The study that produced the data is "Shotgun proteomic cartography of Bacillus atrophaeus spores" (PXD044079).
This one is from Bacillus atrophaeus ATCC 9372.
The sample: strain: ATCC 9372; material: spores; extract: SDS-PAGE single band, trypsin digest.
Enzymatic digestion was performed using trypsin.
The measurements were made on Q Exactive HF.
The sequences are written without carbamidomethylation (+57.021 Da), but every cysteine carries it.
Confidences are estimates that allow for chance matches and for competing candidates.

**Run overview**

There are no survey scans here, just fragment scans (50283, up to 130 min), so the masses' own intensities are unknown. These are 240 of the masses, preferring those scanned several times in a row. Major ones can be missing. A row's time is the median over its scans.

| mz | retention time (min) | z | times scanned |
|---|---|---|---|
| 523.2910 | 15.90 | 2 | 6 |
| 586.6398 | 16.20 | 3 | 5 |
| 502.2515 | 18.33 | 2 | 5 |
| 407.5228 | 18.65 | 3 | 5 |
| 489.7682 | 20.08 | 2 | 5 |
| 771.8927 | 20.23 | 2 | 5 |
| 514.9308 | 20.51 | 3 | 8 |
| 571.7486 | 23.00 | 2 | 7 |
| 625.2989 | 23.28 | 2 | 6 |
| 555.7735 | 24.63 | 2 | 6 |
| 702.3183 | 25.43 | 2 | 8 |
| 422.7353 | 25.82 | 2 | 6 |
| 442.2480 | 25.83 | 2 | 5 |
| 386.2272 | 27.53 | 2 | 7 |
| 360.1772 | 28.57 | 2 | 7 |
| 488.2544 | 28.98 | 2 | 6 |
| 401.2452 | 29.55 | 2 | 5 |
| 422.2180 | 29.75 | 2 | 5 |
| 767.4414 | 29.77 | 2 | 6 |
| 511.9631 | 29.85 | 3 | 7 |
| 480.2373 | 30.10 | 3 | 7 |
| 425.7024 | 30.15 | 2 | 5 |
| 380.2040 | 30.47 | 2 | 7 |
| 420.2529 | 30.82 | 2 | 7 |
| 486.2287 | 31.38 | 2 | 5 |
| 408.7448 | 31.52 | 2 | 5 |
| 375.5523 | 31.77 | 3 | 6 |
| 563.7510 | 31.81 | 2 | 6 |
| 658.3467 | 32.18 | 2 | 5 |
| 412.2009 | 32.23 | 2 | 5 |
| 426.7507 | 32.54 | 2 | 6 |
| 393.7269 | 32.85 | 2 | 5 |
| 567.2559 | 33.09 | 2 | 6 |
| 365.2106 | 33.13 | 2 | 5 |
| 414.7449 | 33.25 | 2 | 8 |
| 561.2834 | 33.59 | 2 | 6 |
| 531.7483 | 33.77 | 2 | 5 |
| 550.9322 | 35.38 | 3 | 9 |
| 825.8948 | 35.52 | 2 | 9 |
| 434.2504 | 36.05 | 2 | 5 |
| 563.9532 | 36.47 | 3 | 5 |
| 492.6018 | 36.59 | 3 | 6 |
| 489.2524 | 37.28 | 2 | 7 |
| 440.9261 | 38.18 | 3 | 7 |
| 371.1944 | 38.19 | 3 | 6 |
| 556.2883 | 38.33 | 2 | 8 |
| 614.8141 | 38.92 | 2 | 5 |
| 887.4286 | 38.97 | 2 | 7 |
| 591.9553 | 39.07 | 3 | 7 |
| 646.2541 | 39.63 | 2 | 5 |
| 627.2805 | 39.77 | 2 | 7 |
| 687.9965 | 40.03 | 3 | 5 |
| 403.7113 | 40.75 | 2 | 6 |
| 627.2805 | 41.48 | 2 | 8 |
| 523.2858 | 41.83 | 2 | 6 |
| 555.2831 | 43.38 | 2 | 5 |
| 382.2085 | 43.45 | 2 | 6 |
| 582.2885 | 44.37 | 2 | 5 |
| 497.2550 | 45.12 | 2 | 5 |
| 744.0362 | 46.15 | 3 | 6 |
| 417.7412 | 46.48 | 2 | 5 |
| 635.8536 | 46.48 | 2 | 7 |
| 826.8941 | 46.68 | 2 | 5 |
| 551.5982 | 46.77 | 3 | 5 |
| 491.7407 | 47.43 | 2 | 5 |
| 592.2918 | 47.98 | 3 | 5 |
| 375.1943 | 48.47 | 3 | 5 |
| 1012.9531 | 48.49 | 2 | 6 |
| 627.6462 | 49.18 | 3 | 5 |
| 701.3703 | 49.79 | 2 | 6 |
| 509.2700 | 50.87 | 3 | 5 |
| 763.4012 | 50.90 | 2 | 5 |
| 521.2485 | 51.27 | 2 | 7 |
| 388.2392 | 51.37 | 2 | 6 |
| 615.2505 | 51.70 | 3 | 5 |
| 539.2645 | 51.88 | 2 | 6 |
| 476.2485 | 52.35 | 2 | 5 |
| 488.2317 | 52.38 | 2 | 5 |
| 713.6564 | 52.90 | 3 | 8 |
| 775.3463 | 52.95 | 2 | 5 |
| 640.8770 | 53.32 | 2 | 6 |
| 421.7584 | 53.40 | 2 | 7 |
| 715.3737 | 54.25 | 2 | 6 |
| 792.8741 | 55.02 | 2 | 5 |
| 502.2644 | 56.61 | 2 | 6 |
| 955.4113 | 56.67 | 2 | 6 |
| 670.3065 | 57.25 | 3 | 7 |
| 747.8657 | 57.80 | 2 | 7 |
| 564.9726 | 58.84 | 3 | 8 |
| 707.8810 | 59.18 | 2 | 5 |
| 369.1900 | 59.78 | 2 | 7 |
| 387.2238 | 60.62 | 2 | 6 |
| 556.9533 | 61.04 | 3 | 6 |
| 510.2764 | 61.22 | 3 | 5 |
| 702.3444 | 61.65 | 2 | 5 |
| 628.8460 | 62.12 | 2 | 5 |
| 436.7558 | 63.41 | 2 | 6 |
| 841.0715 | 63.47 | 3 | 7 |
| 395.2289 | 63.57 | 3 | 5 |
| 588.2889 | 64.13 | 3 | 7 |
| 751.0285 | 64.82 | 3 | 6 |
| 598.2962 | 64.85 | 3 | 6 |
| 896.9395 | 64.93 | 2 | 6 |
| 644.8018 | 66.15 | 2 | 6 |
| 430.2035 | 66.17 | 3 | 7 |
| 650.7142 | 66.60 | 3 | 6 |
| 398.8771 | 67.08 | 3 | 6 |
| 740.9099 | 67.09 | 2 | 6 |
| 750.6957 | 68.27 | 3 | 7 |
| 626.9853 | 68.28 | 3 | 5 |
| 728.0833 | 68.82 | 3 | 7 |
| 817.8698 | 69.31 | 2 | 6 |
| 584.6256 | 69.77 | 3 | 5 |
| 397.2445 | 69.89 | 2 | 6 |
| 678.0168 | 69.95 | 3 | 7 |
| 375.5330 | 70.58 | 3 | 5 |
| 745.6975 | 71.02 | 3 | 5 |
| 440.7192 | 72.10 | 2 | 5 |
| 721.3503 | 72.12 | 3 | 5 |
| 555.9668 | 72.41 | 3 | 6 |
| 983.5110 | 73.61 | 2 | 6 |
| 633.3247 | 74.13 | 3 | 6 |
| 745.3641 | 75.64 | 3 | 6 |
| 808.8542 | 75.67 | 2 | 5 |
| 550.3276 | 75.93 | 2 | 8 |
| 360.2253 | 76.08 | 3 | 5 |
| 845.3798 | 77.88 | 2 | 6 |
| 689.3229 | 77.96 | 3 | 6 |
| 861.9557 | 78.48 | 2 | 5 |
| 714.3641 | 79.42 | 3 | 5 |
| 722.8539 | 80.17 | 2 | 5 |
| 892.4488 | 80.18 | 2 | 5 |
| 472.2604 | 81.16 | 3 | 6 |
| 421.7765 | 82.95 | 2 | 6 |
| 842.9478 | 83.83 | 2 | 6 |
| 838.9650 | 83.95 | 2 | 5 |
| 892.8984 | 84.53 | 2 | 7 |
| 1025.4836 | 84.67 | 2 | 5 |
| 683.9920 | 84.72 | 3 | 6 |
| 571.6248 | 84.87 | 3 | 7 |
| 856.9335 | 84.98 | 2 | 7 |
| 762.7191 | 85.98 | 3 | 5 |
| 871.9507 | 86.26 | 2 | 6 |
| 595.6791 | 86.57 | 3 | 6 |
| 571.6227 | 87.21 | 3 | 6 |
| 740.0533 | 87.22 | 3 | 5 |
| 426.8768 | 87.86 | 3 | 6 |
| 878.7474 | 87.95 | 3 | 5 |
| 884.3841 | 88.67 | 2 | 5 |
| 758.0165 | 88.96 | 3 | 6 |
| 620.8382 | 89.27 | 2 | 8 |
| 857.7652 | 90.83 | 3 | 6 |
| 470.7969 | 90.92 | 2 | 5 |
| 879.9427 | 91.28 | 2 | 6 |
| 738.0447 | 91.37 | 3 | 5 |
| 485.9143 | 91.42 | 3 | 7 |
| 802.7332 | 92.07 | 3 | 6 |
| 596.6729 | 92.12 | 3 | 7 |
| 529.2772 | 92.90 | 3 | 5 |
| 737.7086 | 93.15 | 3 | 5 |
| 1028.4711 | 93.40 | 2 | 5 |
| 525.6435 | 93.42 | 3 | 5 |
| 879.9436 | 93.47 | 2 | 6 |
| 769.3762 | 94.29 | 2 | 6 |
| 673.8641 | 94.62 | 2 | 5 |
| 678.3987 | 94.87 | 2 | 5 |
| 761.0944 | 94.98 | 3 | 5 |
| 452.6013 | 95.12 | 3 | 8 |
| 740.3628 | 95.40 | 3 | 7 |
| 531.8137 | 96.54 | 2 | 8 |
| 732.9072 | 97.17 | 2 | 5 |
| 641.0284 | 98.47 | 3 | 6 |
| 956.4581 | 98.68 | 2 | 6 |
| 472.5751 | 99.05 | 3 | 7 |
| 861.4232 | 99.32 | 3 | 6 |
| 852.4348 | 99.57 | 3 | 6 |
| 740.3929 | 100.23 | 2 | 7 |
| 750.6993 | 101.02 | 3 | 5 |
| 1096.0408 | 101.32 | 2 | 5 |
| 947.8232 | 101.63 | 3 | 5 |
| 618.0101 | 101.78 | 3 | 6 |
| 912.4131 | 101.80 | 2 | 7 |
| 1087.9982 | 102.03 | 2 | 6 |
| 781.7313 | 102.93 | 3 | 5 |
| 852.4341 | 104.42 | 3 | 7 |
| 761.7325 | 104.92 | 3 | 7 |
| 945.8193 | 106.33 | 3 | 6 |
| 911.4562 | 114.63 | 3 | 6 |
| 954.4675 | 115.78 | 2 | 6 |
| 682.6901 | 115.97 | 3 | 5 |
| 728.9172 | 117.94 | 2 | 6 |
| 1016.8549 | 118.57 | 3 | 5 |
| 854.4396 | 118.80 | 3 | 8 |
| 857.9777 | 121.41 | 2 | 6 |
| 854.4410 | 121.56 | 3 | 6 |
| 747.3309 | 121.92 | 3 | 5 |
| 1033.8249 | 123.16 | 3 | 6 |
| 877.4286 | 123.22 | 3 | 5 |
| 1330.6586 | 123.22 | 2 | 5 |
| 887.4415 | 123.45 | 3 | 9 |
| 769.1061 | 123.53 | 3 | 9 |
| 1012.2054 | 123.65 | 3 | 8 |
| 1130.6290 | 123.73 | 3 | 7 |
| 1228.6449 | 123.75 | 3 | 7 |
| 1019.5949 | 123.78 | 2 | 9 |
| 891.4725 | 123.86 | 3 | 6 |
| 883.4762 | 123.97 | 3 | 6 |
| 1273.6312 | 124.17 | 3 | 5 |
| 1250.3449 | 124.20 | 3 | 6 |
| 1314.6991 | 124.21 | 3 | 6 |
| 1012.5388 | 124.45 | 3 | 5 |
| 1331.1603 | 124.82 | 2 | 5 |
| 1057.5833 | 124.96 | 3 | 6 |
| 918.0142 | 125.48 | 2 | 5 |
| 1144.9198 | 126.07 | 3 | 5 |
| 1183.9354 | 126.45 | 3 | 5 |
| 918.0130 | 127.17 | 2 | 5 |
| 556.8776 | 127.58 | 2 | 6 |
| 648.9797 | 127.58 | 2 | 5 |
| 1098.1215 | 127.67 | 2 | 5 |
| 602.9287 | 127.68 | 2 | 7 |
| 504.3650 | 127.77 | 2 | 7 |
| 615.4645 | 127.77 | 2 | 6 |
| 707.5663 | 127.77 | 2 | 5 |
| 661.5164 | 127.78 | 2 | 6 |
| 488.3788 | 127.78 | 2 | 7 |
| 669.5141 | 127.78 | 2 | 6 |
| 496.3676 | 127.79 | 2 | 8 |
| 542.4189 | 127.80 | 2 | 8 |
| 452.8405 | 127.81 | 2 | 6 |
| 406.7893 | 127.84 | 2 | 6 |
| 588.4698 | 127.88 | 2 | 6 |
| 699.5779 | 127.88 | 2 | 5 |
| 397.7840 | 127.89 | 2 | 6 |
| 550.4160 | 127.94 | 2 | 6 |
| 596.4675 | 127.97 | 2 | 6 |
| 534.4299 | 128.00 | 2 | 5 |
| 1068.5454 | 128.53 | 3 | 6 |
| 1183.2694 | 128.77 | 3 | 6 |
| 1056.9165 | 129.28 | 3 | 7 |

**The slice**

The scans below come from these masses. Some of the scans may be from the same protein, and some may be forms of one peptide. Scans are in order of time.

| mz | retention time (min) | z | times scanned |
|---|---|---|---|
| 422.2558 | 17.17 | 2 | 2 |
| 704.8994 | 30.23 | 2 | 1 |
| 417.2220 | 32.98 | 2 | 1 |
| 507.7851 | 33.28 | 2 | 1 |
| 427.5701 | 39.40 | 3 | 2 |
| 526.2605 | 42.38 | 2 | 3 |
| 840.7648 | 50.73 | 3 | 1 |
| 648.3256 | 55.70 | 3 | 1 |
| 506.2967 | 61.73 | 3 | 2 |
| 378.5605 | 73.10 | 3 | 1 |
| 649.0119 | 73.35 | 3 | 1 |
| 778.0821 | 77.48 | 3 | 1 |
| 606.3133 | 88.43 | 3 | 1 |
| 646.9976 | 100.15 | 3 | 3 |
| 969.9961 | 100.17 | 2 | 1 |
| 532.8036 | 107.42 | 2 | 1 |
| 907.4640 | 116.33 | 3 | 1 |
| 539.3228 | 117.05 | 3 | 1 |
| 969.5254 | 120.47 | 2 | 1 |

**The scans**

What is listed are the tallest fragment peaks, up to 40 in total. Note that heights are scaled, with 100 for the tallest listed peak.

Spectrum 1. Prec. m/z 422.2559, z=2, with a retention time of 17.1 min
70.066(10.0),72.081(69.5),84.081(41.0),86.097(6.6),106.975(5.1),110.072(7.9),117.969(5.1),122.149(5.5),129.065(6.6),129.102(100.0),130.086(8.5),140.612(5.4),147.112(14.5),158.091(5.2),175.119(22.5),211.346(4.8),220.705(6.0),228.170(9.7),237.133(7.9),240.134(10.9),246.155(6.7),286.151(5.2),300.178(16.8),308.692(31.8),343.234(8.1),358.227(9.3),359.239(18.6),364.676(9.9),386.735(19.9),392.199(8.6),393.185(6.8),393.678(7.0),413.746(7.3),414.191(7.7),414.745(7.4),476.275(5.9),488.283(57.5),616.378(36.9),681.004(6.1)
Marked peaks:
72.081: imm V
84.081: imm K-NH3
86.097: imm L/I
129.065: b(2)
158.091: y(1)-NH3
175.119: y(1)
228.170: int(VK)
246.155: y(2)
300.178: y(5)-NH3^2+
308.692: y(5)^2+
358.227: y(6)^2+
359.239: y(3)
386.735: y(7)^2+
413.746: precursor-NH3^2+
488.283: y(4)
616.378: y(5)
Putative peptide: AGVKEIAR
Confidence: near certain, 99%
Protein: Probable glycine dehydrogenase (decarboxylating) subunit 1 (gcvPA, A0ABN3ZAU8)

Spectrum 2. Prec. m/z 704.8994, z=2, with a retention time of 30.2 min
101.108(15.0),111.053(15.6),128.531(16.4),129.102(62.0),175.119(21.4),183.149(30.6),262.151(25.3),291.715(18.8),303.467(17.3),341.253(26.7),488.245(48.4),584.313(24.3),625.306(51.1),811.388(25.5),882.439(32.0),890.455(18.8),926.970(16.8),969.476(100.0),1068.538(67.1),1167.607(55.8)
Marked peaks:
101.108: a(1)
175.119: y(1)
262.151: y(2)
341.253: b(3)
488.245: y(4)
584.313: y(11)^2+
625.306: y(5)
882.439: y(8)
969.476: y(9)
1068.538: y(10)
1167.607: y(11)
Putative peptide: KIVVSASVHPESR
Confidence: near certain, 99%
Protein: Probable glycine dehydrogenase (decarboxylating) subunit 1 (gcvPA, A0ABN3ZAU8)

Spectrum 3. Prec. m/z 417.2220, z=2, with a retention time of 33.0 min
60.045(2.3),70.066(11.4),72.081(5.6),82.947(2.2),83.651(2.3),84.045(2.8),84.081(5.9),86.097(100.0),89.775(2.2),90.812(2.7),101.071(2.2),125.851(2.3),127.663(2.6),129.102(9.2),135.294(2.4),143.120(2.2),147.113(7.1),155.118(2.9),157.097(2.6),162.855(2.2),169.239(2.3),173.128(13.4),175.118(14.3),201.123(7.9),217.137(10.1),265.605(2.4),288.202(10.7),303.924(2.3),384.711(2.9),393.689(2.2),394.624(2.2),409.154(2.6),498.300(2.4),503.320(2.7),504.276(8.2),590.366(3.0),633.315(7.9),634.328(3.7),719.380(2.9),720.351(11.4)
Marked peaks:
60.045: imm S
84.045: imm E-H2O
86.097: imm L/I
173.128: a(2)
175.118: y(1)
201.123: b(2)
288.202: y(2)
504.276: y(4)
633.315: y(5)
720.351: y(6)
Putative peptide: LSESEIR
Confidence: near certain, 99%
Protein: Bifunctional ligase/repressor BirA (birA, A0ABN3Z9T0)

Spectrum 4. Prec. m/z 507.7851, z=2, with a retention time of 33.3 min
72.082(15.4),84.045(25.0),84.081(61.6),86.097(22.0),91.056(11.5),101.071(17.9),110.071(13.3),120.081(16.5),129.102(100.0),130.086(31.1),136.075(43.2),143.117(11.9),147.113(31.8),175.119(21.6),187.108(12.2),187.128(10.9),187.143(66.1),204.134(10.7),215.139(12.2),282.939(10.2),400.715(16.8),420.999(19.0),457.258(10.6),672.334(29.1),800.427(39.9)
Marked peaks:
84.081: imm K-NH3
86.097: imm L/I
120.081: imm F
129.102: y(1)-H2O
130.086: y(1)-NH3
136.075: imm Y
147.113: y(1)
187.108: y(2)-NH3
187.143: a(2)
204.134: y(2)
215.139: b(2)
400.715: y(7)^2+
457.258: y(8)^2+
672.334: y(6)
800.427: y(7)
Putative peptide: TLKGTFYGK
Confidence: near certain, 99%
Protein: Bifunctional ligase/repressor BirA (birA, A0ABN3Z9T0)

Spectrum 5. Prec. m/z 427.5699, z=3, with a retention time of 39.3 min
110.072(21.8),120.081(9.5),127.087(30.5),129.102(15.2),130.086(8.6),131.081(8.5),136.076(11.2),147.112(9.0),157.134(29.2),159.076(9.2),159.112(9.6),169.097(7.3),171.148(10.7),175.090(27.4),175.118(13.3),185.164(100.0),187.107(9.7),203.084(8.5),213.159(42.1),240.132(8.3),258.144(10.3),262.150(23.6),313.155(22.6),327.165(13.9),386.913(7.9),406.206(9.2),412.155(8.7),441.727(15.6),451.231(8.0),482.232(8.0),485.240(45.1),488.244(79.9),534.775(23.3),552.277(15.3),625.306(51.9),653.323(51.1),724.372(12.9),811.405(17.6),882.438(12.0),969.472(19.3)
Against scan 2, the neutral mass is about 128.10 Da lighter. Shared peaks include scan 2's y(1), y(2), y(4), y(5), y(8) and y(9). Shifted by that mass: that scan's b(3) to 213.159 (b(2) here).
Marked peaks:
110.072: imm H
131.081: int(SA-CO)
159.076: int(SA)
159.112: int(VS-CO)
169.097: int(VS-H2O)
175.118: y(1)
185.164: a(2)
187.107: int(VS)
213.159: b(2)
240.132: int(VSA-H2O)
258.144: int(VSA)
262.150: y(2)
313.155: y(5)^2+
406.206: y(7)^2+
441.727: y(8)^2+
485.240: y(9)^2+
488.244: y(4)
534.775: y(10)^2+
625.306: y(5)
724.372: y(6)
811.405: y(7)
882.438: y(8)
969.472: y(9)
Putative peptide: IVVSASVHPESR
Confidence: near certain, 99%
Protein: Probable glycine dehydrogenase (decarboxylating) subunit 1 (gcvPA, A0ABN3ZAU8)

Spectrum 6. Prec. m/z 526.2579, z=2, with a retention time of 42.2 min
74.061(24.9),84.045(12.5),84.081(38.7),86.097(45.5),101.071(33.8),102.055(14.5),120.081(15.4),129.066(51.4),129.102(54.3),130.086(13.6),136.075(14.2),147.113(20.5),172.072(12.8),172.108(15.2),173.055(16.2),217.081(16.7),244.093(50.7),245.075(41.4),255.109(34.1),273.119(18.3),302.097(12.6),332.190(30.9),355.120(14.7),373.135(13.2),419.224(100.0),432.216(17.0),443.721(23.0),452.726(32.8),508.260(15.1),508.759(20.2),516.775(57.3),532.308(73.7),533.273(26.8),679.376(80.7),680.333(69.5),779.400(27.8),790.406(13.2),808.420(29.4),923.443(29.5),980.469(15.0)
Marked peaks:
84.045: imm E-H2O
84.081: imm K-NH3
86.097: imm L/I
101.071: a(2)
102.055: imm E
120.081: imm F
129.066: b(2)
129.102: y(1)-H2O
130.086: y(1)-NH3
147.113: y(1)
173.055: int(GD)
217.081: int(DE-CO)
244.093: b(3)
245.075: int(DE)
255.109: int(SGQ-H2O)
273.119: int(SGQ)
302.097: int(GDE)
332.190: y(3)
373.135: b(4)
419.224: y(4)
532.308: y(5)
679.376: y(6)
790.406: y(7)-H2O
808.420: y(7)
923.443: y(8)
980.469: y(9)
Putative peptide: AGDEFISGQK
Confidence: near certain, 99%
Protein: Bifunctional ligase/repressor BirA (birA, A0ABN3Z9T0)

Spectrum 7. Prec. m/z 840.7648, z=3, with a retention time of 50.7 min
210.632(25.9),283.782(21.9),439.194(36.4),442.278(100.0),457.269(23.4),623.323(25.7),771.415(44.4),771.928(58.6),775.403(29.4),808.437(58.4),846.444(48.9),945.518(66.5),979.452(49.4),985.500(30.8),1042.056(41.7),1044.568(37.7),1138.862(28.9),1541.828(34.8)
Marked peaks:
439.194: b(4)
623.323: b(6)
771.415: y(15)^2+
775.403: y(7)
846.444: y(8)
945.518: y(9)
979.452: b(10)
1044.568: y(10)
1541.828: y(15)
Putative peptide: TAHELANNGAPEGTLVVADKQTAGR
Confidence: very likely, 90%
Protein: Bifunctional ligase/repressor BirA (birA, A0ABN3Z9T0)

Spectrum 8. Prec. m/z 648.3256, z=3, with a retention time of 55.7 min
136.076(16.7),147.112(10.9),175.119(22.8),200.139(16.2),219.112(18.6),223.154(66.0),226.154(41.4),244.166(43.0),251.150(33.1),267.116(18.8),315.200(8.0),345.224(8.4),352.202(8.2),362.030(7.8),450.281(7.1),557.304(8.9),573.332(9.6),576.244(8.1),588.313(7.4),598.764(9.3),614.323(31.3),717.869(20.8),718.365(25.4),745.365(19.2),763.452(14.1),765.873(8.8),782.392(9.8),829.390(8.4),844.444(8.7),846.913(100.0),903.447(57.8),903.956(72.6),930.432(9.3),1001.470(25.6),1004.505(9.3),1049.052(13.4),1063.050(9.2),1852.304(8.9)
Marked peaks:
136.076: imm Y
175.119: y(1)
223.154: a(2)
251.150: b(2)
345.224: y(3)
573.332: y(5)
717.869: y(12)^2+
718.365: y(12)^2+ isotope
782.392: y(13)^2+
846.913: y(14)^2+
903.447: y(15)^2+
903.956: y(15)^2+ isotope
Putative peptide: HIEELRNEGYEVEAVR
Confidence: very likely, 90%
Protein: Bifunctional ligase/repressor BirA (birA, A0ABN3Z9T0)

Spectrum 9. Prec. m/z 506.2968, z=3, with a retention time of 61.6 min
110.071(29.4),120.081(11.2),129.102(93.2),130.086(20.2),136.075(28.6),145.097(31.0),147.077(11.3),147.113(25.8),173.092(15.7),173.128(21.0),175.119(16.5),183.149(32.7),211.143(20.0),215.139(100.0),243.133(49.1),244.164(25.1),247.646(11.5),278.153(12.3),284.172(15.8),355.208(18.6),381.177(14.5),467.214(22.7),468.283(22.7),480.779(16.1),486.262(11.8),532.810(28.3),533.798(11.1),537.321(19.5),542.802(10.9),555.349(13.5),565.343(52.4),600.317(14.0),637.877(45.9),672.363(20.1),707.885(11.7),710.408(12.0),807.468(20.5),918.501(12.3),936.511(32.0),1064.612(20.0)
Marked peaks:
110.071: imm H
129.102: y(1)-H2O
130.086: y(1)-NH3
147.113: y(1)
183.149: int(PL-CO)
211.143: int(PL)
215.139: a(2)
243.133: b(2)
284.172: y(2)
355.208: y(3)
468.283: int(EPLK)
532.810: y(9)^2+
565.343: y(5)
637.877: y(11)^2+
710.408: b(6)
807.468: y(7)
918.501: y(8)-H2O
936.511: y(8)
1064.612: y(9)
Putative peptide: IEPLKEIEPIAHK
Confidence: near certain, 99%
Protein: Probable glycine dehydrogenase (decarboxylating) subunit 1 (gcvPA, A0ABN3ZAU8)

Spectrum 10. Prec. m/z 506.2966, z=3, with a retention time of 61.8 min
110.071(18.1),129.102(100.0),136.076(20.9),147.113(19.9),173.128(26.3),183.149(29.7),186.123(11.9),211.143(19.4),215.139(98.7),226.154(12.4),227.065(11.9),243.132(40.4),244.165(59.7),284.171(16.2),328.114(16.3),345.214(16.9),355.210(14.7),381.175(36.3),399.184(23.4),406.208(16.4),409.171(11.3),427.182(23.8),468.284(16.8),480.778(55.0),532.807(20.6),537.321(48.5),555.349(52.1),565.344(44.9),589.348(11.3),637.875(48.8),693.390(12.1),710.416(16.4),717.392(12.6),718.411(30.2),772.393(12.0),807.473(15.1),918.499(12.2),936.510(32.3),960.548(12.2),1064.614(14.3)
The same precursor as scan 9 and at about the same time. Recurring here: scan 9's y(2), y(3), y(5), y(7), y(8), y(9), y(9)^2+ and y(11)^2+.
Marked peaks:
110.071: imm H
129.102: y(1)-H2O
147.113: y(1)
183.149: int(PL-CO)
211.143: int(PL)
215.139: a(2)
243.132: b(2)
284.171: y(2)
355.210: y(3)
468.284: y(4)
532.807: y(9)^2+
565.344: y(5)
589.348: y(10)^2+
637.875: y(11)^2+
693.390: b(6)-NH3
710.416: b(6)
807.473: y(7)
918.499: y(8)-H2O
936.510: y(8)
1064.614: y(9)
Putative peptide: IEPLKEIEPIAHK
Confidence: near certain, 99%
Protein: Probable glycine dehydrogenase (decarboxylating) subunit 1 (gcvPA, A0ABN3ZAU8)
Probable second peptide in the scan: EDTVIGGKYPITPK [z=3] - y(2) 244.165, y(3) 345.214, y(5) 555.349, y(6) 718.411, y(9) 960.548

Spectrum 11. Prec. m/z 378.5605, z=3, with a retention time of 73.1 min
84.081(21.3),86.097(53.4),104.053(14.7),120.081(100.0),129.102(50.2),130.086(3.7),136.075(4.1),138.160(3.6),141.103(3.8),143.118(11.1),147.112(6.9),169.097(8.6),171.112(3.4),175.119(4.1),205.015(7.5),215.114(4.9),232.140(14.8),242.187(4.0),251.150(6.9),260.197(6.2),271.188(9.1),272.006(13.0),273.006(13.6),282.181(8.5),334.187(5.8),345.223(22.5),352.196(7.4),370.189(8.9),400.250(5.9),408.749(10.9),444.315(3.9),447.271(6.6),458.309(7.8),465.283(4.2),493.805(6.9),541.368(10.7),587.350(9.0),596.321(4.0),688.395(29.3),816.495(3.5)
Marked peaks:
84.081: imm K-NH3
86.097: imm L/I
120.081: imm F
143.118: int(GL-CO)
171.112: int(GL)
175.119: y(1)
215.114: y(2)-NH3
232.140: y(2)
242.187: int(LK)
345.223: y(3)
408.749: y(7)^2+
458.309: y(4)
493.805: y(9)^2+
587.350: y(5)
688.395: y(6)
816.495: y(7)
Putative peptide: FGLKTELLGR
Confidence: near certain, 99%
Protein: Bifunctional ligase/repressor BirA (birA, A0ABN3Z9T0)

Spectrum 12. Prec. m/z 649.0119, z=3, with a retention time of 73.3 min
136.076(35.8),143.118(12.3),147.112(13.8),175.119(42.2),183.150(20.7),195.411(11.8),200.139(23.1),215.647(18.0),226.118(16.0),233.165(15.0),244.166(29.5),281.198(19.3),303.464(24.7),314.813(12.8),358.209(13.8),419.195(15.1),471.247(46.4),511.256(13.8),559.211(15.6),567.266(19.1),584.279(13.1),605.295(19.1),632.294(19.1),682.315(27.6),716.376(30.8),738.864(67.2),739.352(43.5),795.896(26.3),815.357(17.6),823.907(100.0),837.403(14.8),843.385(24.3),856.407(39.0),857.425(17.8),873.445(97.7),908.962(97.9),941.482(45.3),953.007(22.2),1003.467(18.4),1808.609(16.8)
Marked peaks:
175.119: y(1)
200.139: b(2)
215.647: y(3)^2+
281.198: b(3)-H2O
567.266: y(9)^2+
682.315: y(11)^2+
738.864: y(12)^2+
823.907: y(14)^2+
873.445: y(15)^2+
908.962: y(16)^2+
Putative peptide: KAVGILTEMQAEEDRVR
Confidence: near certain, 99%
Protein: Bifunctional ligase/repressor BirA (birA, A0ABN3Z9T0)
Probable second peptide in the scan: VAKEEPSDFPQNMLNPK [z=3] - y(1) 147.112, y(2) 244.166, y(3) 358.209, y(6) 716.376, b(8) 856.407, y(8) 941.482, b(9) 1003.467

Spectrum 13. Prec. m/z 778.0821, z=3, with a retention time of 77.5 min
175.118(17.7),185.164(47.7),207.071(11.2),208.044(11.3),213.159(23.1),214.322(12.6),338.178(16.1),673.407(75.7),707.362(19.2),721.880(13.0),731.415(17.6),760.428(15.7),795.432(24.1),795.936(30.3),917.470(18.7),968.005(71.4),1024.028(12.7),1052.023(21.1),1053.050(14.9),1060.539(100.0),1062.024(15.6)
Marked peaks:
175.118: y(1)
185.164: a(2)
213.159: b(2)
673.407: y(12)^2+
707.362: y(19)^3+
795.432: y(14)^2+
795.936: y(14)^2+ isotope
917.470: y(16)^2+
968.005: y(17)^2+
1052.023: y(19)-NH3^2+
1060.539: y(19)^2+
Putative peptide: LVGQTEDEN[Deamidated]GKRGFVLTLQAR
Confidence: very likely, 90%
Protein: Probable glycine dehydrogenase (decarboxylating) subunit 1 (gcvPA, A0ABN3ZAU8)

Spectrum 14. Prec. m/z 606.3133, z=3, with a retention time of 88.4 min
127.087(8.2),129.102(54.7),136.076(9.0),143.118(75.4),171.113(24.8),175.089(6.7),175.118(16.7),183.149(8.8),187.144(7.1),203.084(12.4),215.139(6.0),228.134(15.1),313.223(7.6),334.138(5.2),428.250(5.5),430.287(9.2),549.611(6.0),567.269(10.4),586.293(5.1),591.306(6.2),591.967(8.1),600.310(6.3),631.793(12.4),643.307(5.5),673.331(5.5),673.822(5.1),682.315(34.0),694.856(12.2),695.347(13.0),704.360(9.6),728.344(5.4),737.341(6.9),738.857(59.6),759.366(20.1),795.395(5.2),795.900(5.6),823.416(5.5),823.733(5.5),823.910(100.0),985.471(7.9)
Relative to scan 12, the neutral mass is about 128.10 Da lighter. Shared peaks include that scan's y(1), y(9)^2+, y(11)^2+, y(12)^2+ and y(14)^2+.
Marked peaks:
143.118: a(2)
171.113: b(2)
175.118: y(1)
187.144: int(LT-CO)
215.139: int(LT)
228.134: b(3)
430.287: y(3)
549.611: y(14)^3+
567.269: y(9)^2+
600.310: precursor-H2O^3+
631.793: y(10)^2+
682.315: y(11)^2+
738.857: y(12)^2+
795.395: y(13)^2+
795.900: y(13)^2+ isotope
823.910: y(14)^2+
985.471: y(8)-NH3
Putative peptide: AVGILTEMQAEEDRVR
Confidence: near certain, 99%
Protein: Bifunctional ligase/repressor BirA (birA, A0ABN3Z9T0)

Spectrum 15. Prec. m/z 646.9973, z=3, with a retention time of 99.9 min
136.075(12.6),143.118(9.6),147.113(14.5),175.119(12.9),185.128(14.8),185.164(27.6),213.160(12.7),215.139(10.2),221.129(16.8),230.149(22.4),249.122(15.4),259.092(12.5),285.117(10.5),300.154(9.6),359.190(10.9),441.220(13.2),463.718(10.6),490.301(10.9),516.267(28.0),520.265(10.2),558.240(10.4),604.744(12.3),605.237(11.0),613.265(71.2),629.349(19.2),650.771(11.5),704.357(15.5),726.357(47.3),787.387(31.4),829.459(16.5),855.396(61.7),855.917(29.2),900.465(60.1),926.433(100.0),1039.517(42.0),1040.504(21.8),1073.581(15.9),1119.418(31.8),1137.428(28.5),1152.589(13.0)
Marked peaks:
185.128: int(AL)
230.149: b(2)
259.092: int(EE)
285.117: y(2)
300.154: int(IDA)
359.190: b(3)
441.220: y(3)
463.718: y(8)^2+
520.265: y(9)^2+
613.265: y(5)
726.357: y(6)
787.387: b(7)
855.396: y(7)
900.465: b(8)
926.433: y(8)
1039.517: y(9)
1152.589: y(10)
Putative peptide: TKEEIDALIAELGDRHE
Confidence: near certain, 99%
Protein: Probable glycine dehydrogenase (decarboxylating) subunit 1 (gcvPA, A0ABN3ZAU8)

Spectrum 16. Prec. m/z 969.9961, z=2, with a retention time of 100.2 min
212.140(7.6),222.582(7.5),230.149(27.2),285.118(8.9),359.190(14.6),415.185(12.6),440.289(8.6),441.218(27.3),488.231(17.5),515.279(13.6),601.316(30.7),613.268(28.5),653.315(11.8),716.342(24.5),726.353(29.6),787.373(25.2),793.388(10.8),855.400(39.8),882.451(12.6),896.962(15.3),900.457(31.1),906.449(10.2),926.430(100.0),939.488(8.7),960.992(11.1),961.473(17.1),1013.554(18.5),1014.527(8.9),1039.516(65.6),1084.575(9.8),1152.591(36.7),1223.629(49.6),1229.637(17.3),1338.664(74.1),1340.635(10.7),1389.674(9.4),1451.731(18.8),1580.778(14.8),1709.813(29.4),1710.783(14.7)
The same neutral mass as scan 15, at another charge and at about the same time. Recurring here: scan 15's y(2), y(3), y(5), y(6), y(7), y(8), y(9) and y(10).
Marked peaks:
212.140: b(2)-H2O
230.149: b(2)
285.118: y(2)
359.190: b(3)
441.218: y(3)
488.231: b(4)
601.316: b(5)
613.268: y(5)
716.342: b(6)
726.353: y(6)
787.373: b(7)
855.400: y(7)
882.451: b(8)-H2O
900.457: b(8)
926.430: y(8)
960.992: precursor-H2O^2+
961.473: precursor-NH3^2+
1013.554: b(9)
1039.516: y(9)
1084.575: b(10)
1152.591: y(10)
1223.629: y(11)
1338.664: y(12)
1451.731: y(13)
1580.778: y(14)
1709.813: y(15)
Putative peptide: TKEEIDALIAELGDRHE
Confidence: near certain, 99%
Protein: Probable glycine dehydrogenase (decarboxylating) subunit 1 (gcvPA, A0ABN3ZAU8)

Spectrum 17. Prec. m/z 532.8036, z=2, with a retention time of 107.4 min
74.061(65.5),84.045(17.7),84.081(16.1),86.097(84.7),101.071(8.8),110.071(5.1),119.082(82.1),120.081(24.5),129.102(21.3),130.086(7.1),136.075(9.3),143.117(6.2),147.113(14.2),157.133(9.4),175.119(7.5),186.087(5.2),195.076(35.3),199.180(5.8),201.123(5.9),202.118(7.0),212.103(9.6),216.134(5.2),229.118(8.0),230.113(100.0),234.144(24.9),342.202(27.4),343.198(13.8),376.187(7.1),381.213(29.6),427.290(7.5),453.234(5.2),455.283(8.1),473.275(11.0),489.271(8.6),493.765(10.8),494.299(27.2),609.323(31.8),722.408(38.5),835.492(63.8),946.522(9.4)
Marked peaks:
74.061: a(1)
84.045: imm Q-NH3
84.081: imm K-NH3
86.097: imm L/I
101.071: imm Q
120.081: imm F
129.102: y(1)-H2O
130.086: y(1)-NH3
147.113: y(1)
201.123: int(ID-CO)
202.118: a(2)
212.103: b(2)-H2O
216.134: y(2)-H2O
229.118: int(ID)
230.113: b(2)
234.144: y(2)
342.202: int(LID)
343.198: b(3)
376.187: int(DLF)
381.213: y(3)
455.283: int(LIDL)
473.275: y(8)-H2O^2+
489.271: int(IDLF)
494.299: y(4)
609.323: y(5)
722.408: y(6)
835.492: y(7)
946.522: y(8)-NH3
Putative peptide: TQLIDLFSK
Confidence: near certain, 99%
Protein: Bifunctional ligase/repressor BirA (birA, A0ABN3Z9T0)

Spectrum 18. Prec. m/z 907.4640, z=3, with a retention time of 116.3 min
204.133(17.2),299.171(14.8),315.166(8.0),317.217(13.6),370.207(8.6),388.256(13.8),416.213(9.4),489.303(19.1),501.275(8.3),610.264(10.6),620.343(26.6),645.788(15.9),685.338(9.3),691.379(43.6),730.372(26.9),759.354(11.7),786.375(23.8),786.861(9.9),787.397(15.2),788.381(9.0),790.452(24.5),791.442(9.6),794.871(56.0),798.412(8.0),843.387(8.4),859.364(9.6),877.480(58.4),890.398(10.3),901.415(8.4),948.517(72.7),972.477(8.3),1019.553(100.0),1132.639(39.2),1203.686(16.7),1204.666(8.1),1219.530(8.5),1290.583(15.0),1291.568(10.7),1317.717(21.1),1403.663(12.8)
Marked peaks:
204.133: y(2)
299.171: int(ALN)
315.166: b(3)
317.217: y(3)
370.207: int(ALNA)
388.256: y(4)
416.213: b(4)
489.303: y(5)
501.275: y(11)-H2O^2+
610.264: b(11)^2+
620.343: y(6)
645.788: b(12)^2+
691.379: y(7)
730.372: b(7)
759.354: b(14)^2+
790.452: y(8)
794.871: b(15)^2+
877.480: y(9)
890.398: b(8)
948.517: y(10)
1019.553: y(11)
1132.639: y(12)
1203.686: y(13)
1219.530: b(11)
1290.583: b(12)
1317.717: y(14)
1403.663: b(13)
Putative peptide: DKATSNICSNQALNALAASVAMTALGK
Confidence: near certain, 99%
Protein: Probable glycine dehydrogenase (decarboxylating) subunit 1 (gcvPA, A0ABN3ZAU8)

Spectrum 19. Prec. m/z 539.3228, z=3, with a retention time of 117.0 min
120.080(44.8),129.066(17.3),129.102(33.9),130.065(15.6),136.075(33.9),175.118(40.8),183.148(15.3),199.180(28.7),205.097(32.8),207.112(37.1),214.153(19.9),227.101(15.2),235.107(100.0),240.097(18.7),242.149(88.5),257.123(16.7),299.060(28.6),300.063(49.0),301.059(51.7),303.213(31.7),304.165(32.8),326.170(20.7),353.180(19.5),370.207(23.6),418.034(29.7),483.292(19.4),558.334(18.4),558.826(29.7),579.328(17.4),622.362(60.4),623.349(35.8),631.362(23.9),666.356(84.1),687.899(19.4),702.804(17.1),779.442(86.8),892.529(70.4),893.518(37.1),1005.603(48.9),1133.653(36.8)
Marked peaks:
120.080: imm F
129.066: b(2)
175.118: y(1)
207.112: int(SF-CO)
214.153: a(3)
235.107: int(SF)
242.149: b(3)
257.123: int(QQ)
303.213: y(2)
370.207: int(IQQ)
483.292: b(5)
558.334: y(9)-H2O^2+
558.826: y(9)-NH3^2+
579.328: y(4)
622.362: y(10)-H2O^2+
631.362: y(10)^2+
666.356: y(5)
687.899: y(11)^2+
779.442: y(6)
892.529: y(7)
1005.603: y(8)
1133.653: y(9)
Putative peptide: AGLIQQILLSFEKR
Confidence: near certain, 99%
Protein: Bifunctional ligase/repressor BirA (birA, A0ABN3Z9T0)

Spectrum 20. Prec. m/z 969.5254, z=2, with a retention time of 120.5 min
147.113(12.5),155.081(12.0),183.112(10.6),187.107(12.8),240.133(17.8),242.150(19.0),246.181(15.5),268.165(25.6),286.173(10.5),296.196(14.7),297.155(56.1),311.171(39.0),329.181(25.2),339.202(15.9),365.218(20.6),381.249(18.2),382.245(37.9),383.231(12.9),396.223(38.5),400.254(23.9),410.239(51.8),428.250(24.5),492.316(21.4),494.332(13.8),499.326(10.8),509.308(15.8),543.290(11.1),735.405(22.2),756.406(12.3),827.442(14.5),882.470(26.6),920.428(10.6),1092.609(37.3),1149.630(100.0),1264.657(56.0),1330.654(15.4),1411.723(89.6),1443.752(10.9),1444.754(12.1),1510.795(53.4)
Marked peaks:
147.113: y(1)
155.081: int(GP)
187.107: int(SV)
242.150: b(3)
246.181: y(2)
268.165: int(GPI)
286.173: int(SVV)
311.171: b(4)-H2O
329.181: b(4)
400.254: a(5)
410.239: b(5)-H2O
428.250: b(5)
492.316: y(4)
509.308: b(6)-H2O
735.405: y(6)
882.470: y(7)
1092.609: y(9)
1149.630: y(10)
1264.657: y(11)
1411.723: y(12)
1510.795: y(13)
Putative peptide: AGLSVVFDGPIFNEFVVK
Confidence: near certain, 99%
Protein: Probable glycine dehydrogenase (decarboxylating) subunit 1 (gcvPA, A0ABN3ZAU8)

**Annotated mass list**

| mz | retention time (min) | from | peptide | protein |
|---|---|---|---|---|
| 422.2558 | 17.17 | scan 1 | AGVKEIAR | gcvPA |
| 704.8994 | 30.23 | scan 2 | KIVVSASVHPESR | gcvPA |
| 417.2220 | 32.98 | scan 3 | LSESEIR | birA |
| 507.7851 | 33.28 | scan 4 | TLKGTFYGK | birA |
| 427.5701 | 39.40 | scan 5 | IVVSASVHPESR | gcvPA |
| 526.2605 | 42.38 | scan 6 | AGDEFISGQK | birA |
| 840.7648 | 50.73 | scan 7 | TAHELANNGAPEGTLVVADKQTAGR | birA |
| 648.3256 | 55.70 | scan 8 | HIEELRNEGYEVEAVR | birA |
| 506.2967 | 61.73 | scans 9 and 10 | IEPLKEIEPIAHK | gcvPA |
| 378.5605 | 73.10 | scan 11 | FGLKTELLGR | birA |
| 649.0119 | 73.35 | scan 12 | KAVGILTEMQAEEDRVR | birA |
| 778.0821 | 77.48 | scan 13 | LVGQTEDEN[Deamidated]GKRGFVLTLQAR | gcvPA |
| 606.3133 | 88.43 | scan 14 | AVGILTEMQAEEDRVR | birA |
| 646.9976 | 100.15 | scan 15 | TKEEIDALIAELGDRHE | gcvPA |
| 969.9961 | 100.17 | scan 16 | TKEEIDALIAELGDRHE | gcvPA |
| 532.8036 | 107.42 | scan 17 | TQLIDLFSK | birA |
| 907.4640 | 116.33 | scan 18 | DKATSNICSNQALNALAASVAMTALGK | gcvPA |
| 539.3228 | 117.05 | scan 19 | AGLIQQILLSFEKR | birA |
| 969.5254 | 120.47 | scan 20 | AGLSVVFDGPIFNEFVVK | gcvPA |

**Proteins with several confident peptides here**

- Scans 1, 2, 5, 9, 10, 13, 15, 16, 18 and 20: 8 peptides of Probable glycine dehydrogenase (decarboxylating) subunit 1 (gcvPA, A0ABN3ZAU8). These scans cover residues 157-169, 220-232, 295-315, 322-356, 372-389 and 432-448 of its 448 residues.
- Scans 3, 4, 6, 7, 8, 11, 12, 14, 17 and 19: 10 peptides of Bifunctional ligase/repressor BirA (birA, A0ABN3Z9T0). These scans cover residues 7-25, 40-55, 68-84, 98-122, 189-205, 244-257 and 288-296 of its 327 residues.